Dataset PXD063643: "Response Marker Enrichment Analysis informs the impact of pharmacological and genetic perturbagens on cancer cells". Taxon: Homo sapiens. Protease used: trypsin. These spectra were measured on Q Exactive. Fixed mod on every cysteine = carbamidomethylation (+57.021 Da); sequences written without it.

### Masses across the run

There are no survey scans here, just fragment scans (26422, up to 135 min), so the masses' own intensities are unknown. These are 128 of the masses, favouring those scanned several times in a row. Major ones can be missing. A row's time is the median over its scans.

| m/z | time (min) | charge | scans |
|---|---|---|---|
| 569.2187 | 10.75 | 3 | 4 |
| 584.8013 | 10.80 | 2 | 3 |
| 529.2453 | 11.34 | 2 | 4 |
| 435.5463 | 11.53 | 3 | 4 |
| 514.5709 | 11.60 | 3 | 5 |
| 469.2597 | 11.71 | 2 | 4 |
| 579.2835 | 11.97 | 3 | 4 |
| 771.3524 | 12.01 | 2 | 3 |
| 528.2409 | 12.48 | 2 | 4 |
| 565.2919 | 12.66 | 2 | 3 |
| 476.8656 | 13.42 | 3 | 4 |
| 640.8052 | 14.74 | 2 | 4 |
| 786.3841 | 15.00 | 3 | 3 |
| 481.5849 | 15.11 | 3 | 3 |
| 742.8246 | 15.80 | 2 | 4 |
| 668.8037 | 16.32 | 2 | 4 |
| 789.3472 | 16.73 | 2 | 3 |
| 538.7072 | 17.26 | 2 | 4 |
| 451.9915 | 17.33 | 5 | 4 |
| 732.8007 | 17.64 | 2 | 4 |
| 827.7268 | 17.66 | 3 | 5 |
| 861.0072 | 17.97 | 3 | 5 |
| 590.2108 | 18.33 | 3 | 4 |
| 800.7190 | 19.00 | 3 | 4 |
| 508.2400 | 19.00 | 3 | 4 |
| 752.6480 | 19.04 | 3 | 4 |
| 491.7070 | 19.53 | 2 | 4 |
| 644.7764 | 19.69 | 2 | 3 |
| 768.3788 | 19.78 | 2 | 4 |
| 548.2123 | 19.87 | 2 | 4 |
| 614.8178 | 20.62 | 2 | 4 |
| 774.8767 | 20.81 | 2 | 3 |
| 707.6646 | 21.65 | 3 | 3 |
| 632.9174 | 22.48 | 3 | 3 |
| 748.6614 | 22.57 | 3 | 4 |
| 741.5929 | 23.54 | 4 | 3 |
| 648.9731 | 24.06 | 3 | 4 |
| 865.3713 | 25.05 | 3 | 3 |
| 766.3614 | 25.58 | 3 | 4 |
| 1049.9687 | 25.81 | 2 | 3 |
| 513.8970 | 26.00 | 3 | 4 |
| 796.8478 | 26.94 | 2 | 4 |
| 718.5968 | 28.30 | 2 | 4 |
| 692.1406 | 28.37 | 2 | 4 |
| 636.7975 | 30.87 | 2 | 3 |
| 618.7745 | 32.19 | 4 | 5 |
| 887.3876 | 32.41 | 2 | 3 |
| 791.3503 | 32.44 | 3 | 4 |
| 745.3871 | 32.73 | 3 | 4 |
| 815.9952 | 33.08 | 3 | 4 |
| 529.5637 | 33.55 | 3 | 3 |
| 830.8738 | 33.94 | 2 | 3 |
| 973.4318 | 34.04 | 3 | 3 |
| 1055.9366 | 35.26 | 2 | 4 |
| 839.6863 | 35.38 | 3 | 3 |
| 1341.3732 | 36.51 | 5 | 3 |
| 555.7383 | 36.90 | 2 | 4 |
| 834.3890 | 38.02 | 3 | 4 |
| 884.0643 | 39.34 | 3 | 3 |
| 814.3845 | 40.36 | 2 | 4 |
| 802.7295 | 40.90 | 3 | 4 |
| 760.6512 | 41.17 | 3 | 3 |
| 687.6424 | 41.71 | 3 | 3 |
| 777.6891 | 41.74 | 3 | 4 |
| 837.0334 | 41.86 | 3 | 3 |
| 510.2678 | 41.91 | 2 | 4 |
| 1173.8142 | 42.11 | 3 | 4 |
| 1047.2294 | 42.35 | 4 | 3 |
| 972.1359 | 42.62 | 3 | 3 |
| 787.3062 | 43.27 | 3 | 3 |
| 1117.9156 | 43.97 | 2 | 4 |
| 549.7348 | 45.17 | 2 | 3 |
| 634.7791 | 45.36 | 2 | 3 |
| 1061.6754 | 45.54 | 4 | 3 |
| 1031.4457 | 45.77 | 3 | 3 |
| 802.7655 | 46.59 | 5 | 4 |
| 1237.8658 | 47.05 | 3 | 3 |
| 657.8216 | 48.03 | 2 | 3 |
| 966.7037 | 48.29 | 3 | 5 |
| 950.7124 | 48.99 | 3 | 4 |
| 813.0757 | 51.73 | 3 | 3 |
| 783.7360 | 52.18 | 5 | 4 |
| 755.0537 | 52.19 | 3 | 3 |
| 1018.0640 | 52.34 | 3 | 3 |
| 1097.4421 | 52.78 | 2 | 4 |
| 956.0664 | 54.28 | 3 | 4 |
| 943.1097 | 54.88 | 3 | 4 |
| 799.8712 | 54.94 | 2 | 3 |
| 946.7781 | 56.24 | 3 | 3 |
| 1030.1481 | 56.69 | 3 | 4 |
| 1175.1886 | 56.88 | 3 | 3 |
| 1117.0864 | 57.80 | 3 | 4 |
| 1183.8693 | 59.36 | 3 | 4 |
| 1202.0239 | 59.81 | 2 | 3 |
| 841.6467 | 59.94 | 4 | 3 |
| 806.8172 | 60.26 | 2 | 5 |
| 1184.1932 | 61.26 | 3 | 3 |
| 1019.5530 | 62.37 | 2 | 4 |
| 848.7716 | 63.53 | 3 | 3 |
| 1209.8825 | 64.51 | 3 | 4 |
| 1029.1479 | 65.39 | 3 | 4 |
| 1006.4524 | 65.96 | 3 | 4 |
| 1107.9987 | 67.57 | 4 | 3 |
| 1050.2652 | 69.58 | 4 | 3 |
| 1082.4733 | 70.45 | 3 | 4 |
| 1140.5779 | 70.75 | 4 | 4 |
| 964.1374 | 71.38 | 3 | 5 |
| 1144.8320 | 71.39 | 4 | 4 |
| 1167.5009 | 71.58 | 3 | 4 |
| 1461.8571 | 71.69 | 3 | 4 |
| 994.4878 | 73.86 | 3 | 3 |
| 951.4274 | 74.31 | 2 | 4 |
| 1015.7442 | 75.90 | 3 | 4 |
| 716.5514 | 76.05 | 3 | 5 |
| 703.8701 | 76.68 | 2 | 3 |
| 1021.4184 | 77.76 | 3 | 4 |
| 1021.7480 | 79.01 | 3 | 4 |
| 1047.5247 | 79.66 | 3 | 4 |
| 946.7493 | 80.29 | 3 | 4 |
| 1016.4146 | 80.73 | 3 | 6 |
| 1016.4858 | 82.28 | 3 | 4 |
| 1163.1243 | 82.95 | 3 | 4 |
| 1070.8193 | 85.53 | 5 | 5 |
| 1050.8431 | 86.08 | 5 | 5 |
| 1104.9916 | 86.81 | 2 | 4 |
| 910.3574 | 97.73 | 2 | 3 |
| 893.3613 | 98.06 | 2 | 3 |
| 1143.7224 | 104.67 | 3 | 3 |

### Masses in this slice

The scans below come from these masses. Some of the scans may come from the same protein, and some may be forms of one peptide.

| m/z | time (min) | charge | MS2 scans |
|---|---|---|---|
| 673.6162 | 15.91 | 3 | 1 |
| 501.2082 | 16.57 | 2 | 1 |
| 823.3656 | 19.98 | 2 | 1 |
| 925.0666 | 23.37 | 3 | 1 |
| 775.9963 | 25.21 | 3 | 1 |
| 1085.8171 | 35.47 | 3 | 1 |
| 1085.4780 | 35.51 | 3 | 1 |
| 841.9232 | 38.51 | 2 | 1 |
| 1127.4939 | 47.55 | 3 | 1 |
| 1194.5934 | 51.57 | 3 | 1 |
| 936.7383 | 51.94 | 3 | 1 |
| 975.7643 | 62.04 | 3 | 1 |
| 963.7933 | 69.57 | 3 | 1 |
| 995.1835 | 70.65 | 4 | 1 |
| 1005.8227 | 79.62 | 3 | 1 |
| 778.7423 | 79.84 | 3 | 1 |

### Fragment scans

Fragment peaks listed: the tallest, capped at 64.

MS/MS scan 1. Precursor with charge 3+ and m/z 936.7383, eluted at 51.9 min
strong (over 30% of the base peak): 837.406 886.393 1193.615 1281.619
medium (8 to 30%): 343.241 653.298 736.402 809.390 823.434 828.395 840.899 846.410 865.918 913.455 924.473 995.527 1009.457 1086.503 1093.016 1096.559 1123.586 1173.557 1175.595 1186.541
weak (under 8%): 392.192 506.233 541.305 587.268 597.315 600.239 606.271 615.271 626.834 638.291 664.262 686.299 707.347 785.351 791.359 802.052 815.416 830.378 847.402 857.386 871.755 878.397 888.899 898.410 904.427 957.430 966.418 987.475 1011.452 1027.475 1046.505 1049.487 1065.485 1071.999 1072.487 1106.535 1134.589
Candidate sequences: {"[+42.0106]-MDPPSPSRTS[+79.9663]QT[+79.9663]QPTATSPLTSYR": 0.25, "[+42.0106]-MDPPS[+79.9663]PSRTS[+79.9663]QTQPTATSPLTSYR": 0.20, "[+42.0106]-MDPPS[+79.9663]PSRTSQT[+79.9663]QPTATSPLTSYR": 0.15, "[+42.0106]-MDPPS[+79.9663]PS[+79.9663]RTSQTQPTATSPLTSYR": 0.15}
The site of the modification is ambiguous.
Labelled peaks (best match):
m/z 736.402: y6
m/z 823.434: y7
m/z 924.473: y8
m/z 995.527: y9
m/z 1096.559: y10
m/z 1193.615: y11
m/z 597.315: y11++
m/z 1011.452: b9
m/z 506.233: b9++
m/z 1175.595: y11-H2O

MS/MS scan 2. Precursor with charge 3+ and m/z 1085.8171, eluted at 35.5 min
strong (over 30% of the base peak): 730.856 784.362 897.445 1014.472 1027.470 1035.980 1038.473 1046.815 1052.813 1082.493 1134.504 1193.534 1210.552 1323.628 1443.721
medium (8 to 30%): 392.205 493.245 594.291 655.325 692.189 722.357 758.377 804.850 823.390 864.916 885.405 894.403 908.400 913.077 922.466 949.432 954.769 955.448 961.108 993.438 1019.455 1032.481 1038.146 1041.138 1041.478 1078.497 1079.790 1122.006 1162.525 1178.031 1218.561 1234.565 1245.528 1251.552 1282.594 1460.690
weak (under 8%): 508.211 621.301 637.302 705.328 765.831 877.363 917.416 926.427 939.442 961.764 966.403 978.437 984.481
Candidate sequences: {"YISGPHELSTS[+79.9663]QNDNAHLQCSLQTTMNK isolated at M+1": 0.50, "YISGPHELST[+79.9663]SQNDNAHLQCSLQTTMNK isolated at M+1": 0.35, "YISGPHELS[+79.9663]TSQNDNAHLQCSLQTTMNK isolated at M+1": 0.10}
The site of the modification is ambiguous.
Labelled peaks (best match):
m/z 493.245: y4
m/z 594.291: y5
m/z 722.357: y6
m/z 922.466: y8
m/z 1082.493: y9
m/z 1210.552: y10
m/z 1323.628: y11
m/z 1460.690: y12
m/z 730.856: y12++
m/z 823.390: y14++
m/z 655.325: b6
m/z 784.362: b7
m/z 897.445: b8
m/z 984.481: b9
m/z 966.403: b17++
m/z 705.328: y6-NH3
m/z 1193.534: y10-NH3
m/z 993.438: y17-NH3++
m/z 1251.552: y22-H3PO4++
m/z 637.302: b6-H2O
m/z 1282.594: b12-H3PO4
m/z 917.416: b17-H3PO4++
m/z 1052.813: precursor-H3PO4+++
m/z 1079.790: precursor-NH3+++

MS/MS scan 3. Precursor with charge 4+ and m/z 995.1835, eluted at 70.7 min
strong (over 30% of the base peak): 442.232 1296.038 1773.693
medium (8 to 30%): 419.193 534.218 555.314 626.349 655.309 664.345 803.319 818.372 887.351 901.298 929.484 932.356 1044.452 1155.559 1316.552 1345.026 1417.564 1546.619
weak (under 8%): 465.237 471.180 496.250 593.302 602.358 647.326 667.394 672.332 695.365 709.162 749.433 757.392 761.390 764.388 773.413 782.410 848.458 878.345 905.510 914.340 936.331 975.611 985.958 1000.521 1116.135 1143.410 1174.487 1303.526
Candidate sequences: {"[+42.0106]-SAAGLLAPAPAQAGAPPAPEYYPEEDEELES[+79.9663]AEDDER": 0.90}
Labelled peaks:
m/z 419.193: y3
m/z 534.218: y4
m/z 901.298: y7
m/z 1143.410: y9
m/z 936.331: y15++
m/z 1345.026: y22++
m/z 442.232: b5
m/z 555.314: b6
m/z 626.349: b7
m/z 803.319: y7-H3PO4
m/z 932.356: y8-H3PO4
m/z 1174.487: y10-H3PO4
m/z 1303.526: y11-H3PO4
m/z 1773.693: y15-H3PO4
m/z 887.351: y15-H3PO4++
m/z 1296.038: y22-H3PO4++
m/z 496.250: int(PAQAGA)
m/z 655.309: int(PPAPEY)

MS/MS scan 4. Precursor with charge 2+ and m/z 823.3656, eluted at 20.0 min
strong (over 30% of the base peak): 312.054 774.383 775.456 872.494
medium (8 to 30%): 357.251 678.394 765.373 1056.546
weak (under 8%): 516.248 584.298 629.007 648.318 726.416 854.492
Candidate sequences: {"FSEQDS[+79.9663]PPPSHPLK": 0.90}
Labelled peaks:
m/z 357.251: y3
m/z 678.394: y6
m/z 775.456: y7
m/z 872.494: y8
m/z 854.492: y8-H2O
m/z 1056.546: y10-H3PO4
m/z 774.383: precursor-H3PO4++

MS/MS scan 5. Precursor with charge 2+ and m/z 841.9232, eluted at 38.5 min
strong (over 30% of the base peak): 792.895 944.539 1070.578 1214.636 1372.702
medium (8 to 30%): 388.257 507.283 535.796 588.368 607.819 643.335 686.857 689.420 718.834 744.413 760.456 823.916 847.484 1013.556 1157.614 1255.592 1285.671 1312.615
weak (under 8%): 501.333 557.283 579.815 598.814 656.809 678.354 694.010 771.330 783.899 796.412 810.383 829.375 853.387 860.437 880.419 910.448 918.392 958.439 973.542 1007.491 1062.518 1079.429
Candidate sequences: {"VLSAGSGS[+79.9663]PSATSILQK": 0.99}
Labelled peaks:
m/z 388.257: y3
m/z 501.333: y4
m/z 588.368: y5
m/z 689.420: y6
m/z 760.456: y7
m/z 847.484: y8
m/z 944.539: y9
m/z 1255.592: y12
m/z 1312.615: y13
m/z 656.809: y13++
m/z 1013.556: y10-H3PO4
m/z 507.283: y10-H3PO4++
m/z 1070.578: y11-H3PO4
m/z 535.796: y11-H3PO4++
m/z 1157.614: y12-H3PO4
m/z 1214.636: y13-H3PO4
m/z 607.819: y13-H3PO4++
m/z 1285.671: y14-H3PO4
m/z 643.335: y14-H3PO4++
m/z 1372.702: y15-H3PO4
m/z 686.857: y15-H3PO4++

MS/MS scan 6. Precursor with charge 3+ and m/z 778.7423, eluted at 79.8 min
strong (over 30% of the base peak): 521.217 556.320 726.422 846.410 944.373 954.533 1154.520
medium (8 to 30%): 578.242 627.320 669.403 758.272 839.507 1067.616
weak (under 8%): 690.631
Candidate sequences: {"T[+79.9663]PDSPPTPAPLLLDLGIPVGQR": 0.40, "TPDS[+79.9663]PPTPAPLLLDLGIPVGQR": 0.35, "TPDSPPT[+79.9663]PAPLLLDLGIPVGQR": 0.15}
The site of the modification is ambiguous.
Labelled peaks (best match):
m/z 556.320: y5
m/z 669.403: y6
m/z 726.422: y7
m/z 839.507: y8
m/z 954.533: y9
m/z 1067.616: y10
m/z 944.373: b9
m/z 1154.520: b11
m/z 758.272: b7-H2O

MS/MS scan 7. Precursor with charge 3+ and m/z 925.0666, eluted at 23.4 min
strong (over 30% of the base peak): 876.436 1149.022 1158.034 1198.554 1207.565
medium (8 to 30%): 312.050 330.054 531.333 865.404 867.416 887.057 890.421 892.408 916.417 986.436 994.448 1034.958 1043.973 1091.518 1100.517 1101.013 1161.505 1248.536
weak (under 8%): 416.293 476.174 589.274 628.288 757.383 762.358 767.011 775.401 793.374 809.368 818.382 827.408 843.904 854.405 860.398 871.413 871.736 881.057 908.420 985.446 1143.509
Candidate sequences: {"NM[+15.9949]VDLVNTHHLHSSS[+79.9663]DDEDDRLK": 0.45, "NM[+15.9949]VDLVNTHHLHSS[+79.9663]SDDEDDRLK": 0.30, "NM[+15.9949]VDLVNTHHLHS[+79.9663]SSDDEDDRLK": 0.25}
The site of the modification is ambiguous.
Labelled peaks (best match):
m/z 416.293: y3
m/z 531.333: y4
m/z 775.401: y6
m/z 890.421: y7
m/z 887.057: y22+++
m/z 476.174: b4
m/z 589.274: b5
m/z 757.383: y6-H2O
m/z 1161.505: y10-H3PO4
m/z 1248.536: y11-H3PO4
m/z 818.382: y14-H3PO4++
m/z 994.448: y17-H3PO4++
m/z 1043.973: y18-H3PO4++
m/z 1100.517: y19-H3PO4++
m/z 1158.034: y20-H3PO4++
m/z 1207.565: y21-H3PO4++
m/z 892.408: precursor-H3PO4+++
m/z 1101.013: y19-H3PO4++ isotope

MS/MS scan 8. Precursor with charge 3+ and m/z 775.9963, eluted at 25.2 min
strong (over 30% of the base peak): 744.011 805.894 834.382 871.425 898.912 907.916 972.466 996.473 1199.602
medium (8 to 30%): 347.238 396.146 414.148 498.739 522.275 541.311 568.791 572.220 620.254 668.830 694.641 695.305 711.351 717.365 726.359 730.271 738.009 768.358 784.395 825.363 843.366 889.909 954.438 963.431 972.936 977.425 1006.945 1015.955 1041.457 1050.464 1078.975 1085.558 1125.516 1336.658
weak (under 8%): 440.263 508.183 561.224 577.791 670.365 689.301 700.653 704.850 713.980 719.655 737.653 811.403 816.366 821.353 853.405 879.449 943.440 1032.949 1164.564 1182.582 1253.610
Candidate sequences: {"AGS[+79.9663]SEFDSEHNLTSNEGHSLK": 0.50, "AGSS[+79.9663]EFDSEHNLTSNEGHSLK": 0.30, "AGSSEFDS[+79.9663]EHNLTSNEGHSLK": 0.05}
The site of the modification is ambiguous.
Labelled peaks (best match):
m/z 541.311: y5
m/z 784.395: y7
m/z 871.425: y8
m/z 972.466: y9
m/z 1085.558: y10
m/z 1199.602: y11
m/z 1336.658: y12
m/z 668.830: y12++
m/z 834.382: y15++
m/z 907.916: y16++
m/z 1015.955: y18++
m/z 1182.582: y11-NH3
m/z 768.358: y14-NH3++
m/z 898.912: y16-H2O++
m/z 963.431: y17-H2O++
m/z 1006.945: y18-H2O++
m/z 1050.464: y19-H3PO4++
m/z 1078.975: y20-H3PO4++
m/z 561.224: b6-H3PO4
m/z 572.220: b11-H3PO4++

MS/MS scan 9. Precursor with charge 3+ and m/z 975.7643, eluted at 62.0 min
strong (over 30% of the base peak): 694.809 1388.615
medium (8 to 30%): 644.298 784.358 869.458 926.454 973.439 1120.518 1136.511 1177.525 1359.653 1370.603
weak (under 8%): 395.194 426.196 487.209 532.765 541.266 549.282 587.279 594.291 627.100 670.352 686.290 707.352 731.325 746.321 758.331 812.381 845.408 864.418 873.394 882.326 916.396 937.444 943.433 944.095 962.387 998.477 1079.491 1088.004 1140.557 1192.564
Candidate sequences: {"S[+79.9663]PLDPDSGLLSCTLPNGFGGQSGPEGER isolated at M+1": 0.85}
Labelled peaks:
m/z 587.279: y5
m/z 644.298: y6
m/z 731.325: y7
m/z 916.396: y9
m/z 973.439: y10
m/z 1120.518: y11
m/z 1177.525: y12
m/z 1388.615: y14
m/z 694.809: y14++
m/z 962.387: b9
m/z 1370.603: y14-H2O
m/z 686.290: y14-NH3++
m/z 873.394: y17-NH3++
m/z 395.194: b4-H3PO4
m/z 864.418: b9-H3PO4

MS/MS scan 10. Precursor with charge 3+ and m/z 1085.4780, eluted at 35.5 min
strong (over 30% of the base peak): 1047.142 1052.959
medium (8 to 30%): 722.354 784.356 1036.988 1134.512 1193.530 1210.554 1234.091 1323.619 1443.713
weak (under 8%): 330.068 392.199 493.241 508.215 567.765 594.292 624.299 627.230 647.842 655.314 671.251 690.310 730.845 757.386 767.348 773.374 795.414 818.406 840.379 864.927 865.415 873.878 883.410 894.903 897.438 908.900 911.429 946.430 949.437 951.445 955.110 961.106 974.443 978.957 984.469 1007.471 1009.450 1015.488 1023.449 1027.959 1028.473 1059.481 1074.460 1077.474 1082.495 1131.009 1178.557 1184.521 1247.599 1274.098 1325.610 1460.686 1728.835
Candidate sequences: {"YISGPHELSTS[+79.9663]QNDNAHLQCSLQTTMNK": 0.50, "YISGPHELST[+79.9663]SQNDNAHLQCSLQTTMNK": 0.35}
The site of the modification is ambiguous.
Labelled peaks (best match):
m/z 392.199: y3
m/z 493.241: y4
m/z 594.292: y5
m/z 722.354: y6
m/z 1082.495: y9
m/z 1210.554: y10
m/z 1323.619: y11
m/z 1460.686: y12
m/z 730.845: y12++
m/z 655.314: b6
m/z 784.356: b7
m/z 897.438: b8
m/z 984.469: b9
m/z 818.406: y7-NH3
m/z 1193.530: y10-NH3

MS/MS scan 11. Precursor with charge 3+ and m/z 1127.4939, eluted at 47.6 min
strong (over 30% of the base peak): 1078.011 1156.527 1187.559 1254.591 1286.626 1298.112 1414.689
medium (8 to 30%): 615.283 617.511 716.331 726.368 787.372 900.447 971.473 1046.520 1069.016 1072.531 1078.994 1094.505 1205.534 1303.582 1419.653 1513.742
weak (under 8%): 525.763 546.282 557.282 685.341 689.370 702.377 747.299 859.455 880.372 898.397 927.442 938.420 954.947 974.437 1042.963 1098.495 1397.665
Candidate sequences: {"DISEGGESPVVQS[+79.9663]DEEEVQVDTALATSHTDR": 0.99}
Labelled peaks:
m/z 615.283: y5
m/z 716.331: y6
m/z 787.372: y7
m/z 900.447: y8
m/z 971.473: y9
m/z 1072.531: y10
m/z 1187.559: y11
m/z 1286.626: y12
m/z 1414.689: y13
m/z 1513.742: y14
m/z 1205.534: y21++
m/z 1303.582: y23++
m/z 1397.665: y13-NH3
m/z 1042.963: y19-H3PO4++
m/z 1156.527: y21-H3PO4++
m/z 1254.591: y23-H3PO4++
m/z 1298.112: y24-H3PO4++
m/z 1419.653: y27-H3PO4++

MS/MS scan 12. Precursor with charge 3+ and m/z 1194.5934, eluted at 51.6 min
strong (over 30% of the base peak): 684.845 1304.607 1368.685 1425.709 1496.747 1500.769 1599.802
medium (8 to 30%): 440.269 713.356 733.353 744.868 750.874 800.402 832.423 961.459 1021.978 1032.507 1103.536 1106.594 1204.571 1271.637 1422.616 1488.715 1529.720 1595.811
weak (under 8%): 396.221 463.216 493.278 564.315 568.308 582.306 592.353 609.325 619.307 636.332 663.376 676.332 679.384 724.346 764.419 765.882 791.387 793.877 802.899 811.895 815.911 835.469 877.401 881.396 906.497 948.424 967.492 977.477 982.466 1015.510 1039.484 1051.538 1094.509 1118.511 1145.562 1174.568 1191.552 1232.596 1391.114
Candidate sequences: {"VSGEEELHTGPPAPQGPLSVPQGLPTQSLAS[+79.9663]PPAR": 0.85}
Labelled peaks:
m/z 440.269: y4
m/z 791.387: y7
m/z 1204.571: y11
m/z 1599.802: y15
m/z 800.402: y15++
m/z 881.396: b8
m/z 982.466: b9
m/z 1039.484: b10
m/z 1304.607: b13
m/z 1529.720: b15
m/z 793.877: b16++
m/z 1106.594: y11-H3PO4
m/z 1118.511: b11-H2O
m/z 493.278: int(PQGPL)

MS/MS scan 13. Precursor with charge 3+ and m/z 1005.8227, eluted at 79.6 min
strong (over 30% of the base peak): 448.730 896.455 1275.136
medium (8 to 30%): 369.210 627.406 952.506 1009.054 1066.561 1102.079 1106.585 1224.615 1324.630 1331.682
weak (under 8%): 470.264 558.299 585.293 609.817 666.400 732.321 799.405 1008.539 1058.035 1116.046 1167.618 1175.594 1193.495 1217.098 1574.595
Candidate sequences: {"[+42.0106]-AAAITDMADLEELSRLS[+79.9663]PLPPGSPGSAAR": 0.85, "[+42.0106]-AAAITDMADLEELS[+79.9663]RLSPLPPGSPGSAAR": 0.05}
The site of the modification is ambiguous.
Labelled peaks (best match):
m/z 558.299: y6
m/z 799.405: y9
m/z 896.455: y10
m/z 448.730: y10++
m/z 1106.585: y12
m/z 369.210: b4
m/z 470.264: b5
m/z 585.293: b6
m/z 1175.594: y13-H3PO4
m/z 1008.539: y20-H3PO4++
m/z 1224.615: y24-H3PO4++
m/z 1275.136: y25-H3PO4++
m/z 1331.682: y26-H3PO4++

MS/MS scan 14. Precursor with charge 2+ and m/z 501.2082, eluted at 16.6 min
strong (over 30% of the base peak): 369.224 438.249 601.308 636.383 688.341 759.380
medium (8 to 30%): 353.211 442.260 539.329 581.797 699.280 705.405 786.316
Candidate sequences: {"GSASYS[+79.9663]PPR": 0.99}
Labelled peaks:
m/z 369.224: y3
m/z 699.280: y5
m/z 786.316: y6
m/z 438.249: y4-H3PO4
m/z 601.308: y5-H3PO4
m/z 688.341: y6-H3PO4
m/z 759.380: y7-H3PO4

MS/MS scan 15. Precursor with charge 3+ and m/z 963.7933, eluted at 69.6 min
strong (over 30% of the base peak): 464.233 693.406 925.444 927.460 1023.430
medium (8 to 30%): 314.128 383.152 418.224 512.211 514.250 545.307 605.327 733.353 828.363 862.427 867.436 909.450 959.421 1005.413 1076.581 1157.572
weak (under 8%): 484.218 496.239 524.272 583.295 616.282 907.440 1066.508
Candidate sequences: {"EAEALLQSM[+15.9949]GLTPES[+79.9663]PIVPPPMSPSSK": 0.35, "EAEALLQSM[+15.9949]GLT[+79.9663]PESPIVPPPMSPSSK": 0.20}
The site of the modification is ambiguous.
Labelled peaks (best match):
m/z 418.224: y4
m/z 733.353: y7
m/z 927.460: y9
m/z 464.233: y9++
m/z 514.250: b5
m/z 909.450: y9-H2O
m/z 383.152: b4-H2O
m/z 496.239: b5-H2O

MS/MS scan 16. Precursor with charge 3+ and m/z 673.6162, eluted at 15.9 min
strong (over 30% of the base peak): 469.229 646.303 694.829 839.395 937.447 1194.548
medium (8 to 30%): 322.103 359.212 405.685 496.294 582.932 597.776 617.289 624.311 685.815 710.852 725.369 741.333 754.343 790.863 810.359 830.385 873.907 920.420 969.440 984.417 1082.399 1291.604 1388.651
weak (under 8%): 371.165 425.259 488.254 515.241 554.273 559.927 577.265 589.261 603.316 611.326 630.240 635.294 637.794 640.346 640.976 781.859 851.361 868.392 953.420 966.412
Candidate sequences: {"SSS[+79.9663]PCRTPEPDNDAHLR": 0.90}
Labelled peaks:
m/z 425.259: y3
m/z 496.294: y4
m/z 611.326: y5
m/z 725.369: y6
m/z 937.447: y8
m/z 469.229: y8++
m/z 710.852: y12++
m/z 790.863: y13++
m/z 839.395: y14++
m/z 559.927: y14+++
m/z 966.412: y16++
m/z 1082.399: b9
m/z 920.420: y8-NH3
m/z 781.859: y13-H2O++
m/z 830.385: y14-H2O++
m/z 873.907: y15-H3PO4++
m/z 984.417: b9-H3PO4
m/z 515.241: int(PCRT)
m/z 741.333: int(PCRTPE)

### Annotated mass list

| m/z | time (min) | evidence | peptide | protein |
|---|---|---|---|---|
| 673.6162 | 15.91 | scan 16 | SSS[+79.9663]PCRTPEPDNDAHLR | USP20 |
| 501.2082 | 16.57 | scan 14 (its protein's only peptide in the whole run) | GSASYS[+79.9663]PPR | POLR1D (rests on one peptide) |
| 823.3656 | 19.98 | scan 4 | FSEQDS[+79.9663]PPPSHPLK | USP20 |
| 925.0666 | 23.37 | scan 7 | NM[+15.9949]VDLVNTHHLHSSS[+79.9663]DDEDDRLK (site uncertain) | PPP6R1 |
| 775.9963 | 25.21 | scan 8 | AGS[+79.9663]SEFDSEHNLTSNEGHSLK (site uncertain) | RASAL3 |
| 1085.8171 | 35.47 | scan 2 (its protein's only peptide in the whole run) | YISGPHELSTS[+79.9663]QNDNAHLQCSLQTTMNK isolated at M+1 (site uncertain) | CENPF (rests on one peptide) |
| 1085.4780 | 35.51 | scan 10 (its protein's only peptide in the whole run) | YISGPHELSTS[+79.9663]QNDNAHLQCSLQTTMNK (site uncertain) | CENPF (rests on one peptide) |
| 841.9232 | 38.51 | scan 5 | VLSAGSGS[+79.9663]PSATSILQK | SYNRG |
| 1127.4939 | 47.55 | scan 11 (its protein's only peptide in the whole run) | DISEGGESPVVQS[+79.9663]DEEEVQVDTALATSHTDR | DTNBP1 (rests on one peptide) |
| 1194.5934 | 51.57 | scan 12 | VSGEEELHTGPPAPQGPLSVPQGLPTQSLAS[+79.9663]PPAR | PPP6R1 |
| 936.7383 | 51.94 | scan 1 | [+42.0106]-MDPPSPSRTS[+79.9663]QT[+79.9663]QPTATSPLTSYR (only a guess) | RASAL3, if the peptide is right |
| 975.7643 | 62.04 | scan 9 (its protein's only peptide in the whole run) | S[+79.9663]PLDPDSGLLSCTLPNGFGGQSGPEGER isolated at M+1 | SENP3 (rests on one peptide) |
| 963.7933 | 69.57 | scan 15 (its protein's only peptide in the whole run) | EAEALLQSM[+15.9949]GLTPES[+79.9663]PIVPPPMSPSSK (only a guess) | a variant or close relative of DYNC1I2, if the peptide is right (rests on one peptide) |
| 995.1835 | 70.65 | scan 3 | [+42.0106]-SAAGLLAPAPAQAGAPPAPEYYPEEDEELES[+79.9663]AEDDER | SUDS3 |
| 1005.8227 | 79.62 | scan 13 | [+42.0106]-AAAITDMADLEELSRLS[+79.9663]PLPPGSPGSAAR (site uncertain) | AEBP2 |
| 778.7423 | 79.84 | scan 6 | T[+79.9663]PDSPPTPAPLLLDLGIPVGQR (site uncertain) | MAP3K11 |

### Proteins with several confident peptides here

- Scans 4 and 16: 2 peptides of Ubiquitin carboxyl-terminal hydrolase 20 (USP20, Q9Y2K6). These scans cover residues 107-120 and 371-387 of its 914 residues.
- Scans 7 and 12: 2 peptides of Serine/threonine-protein phosphatase 6 regulatory subunit 1 (PPP6R1, Q9UPN7). These scans cover residues 517-539 and 729-763 of its 881 residues.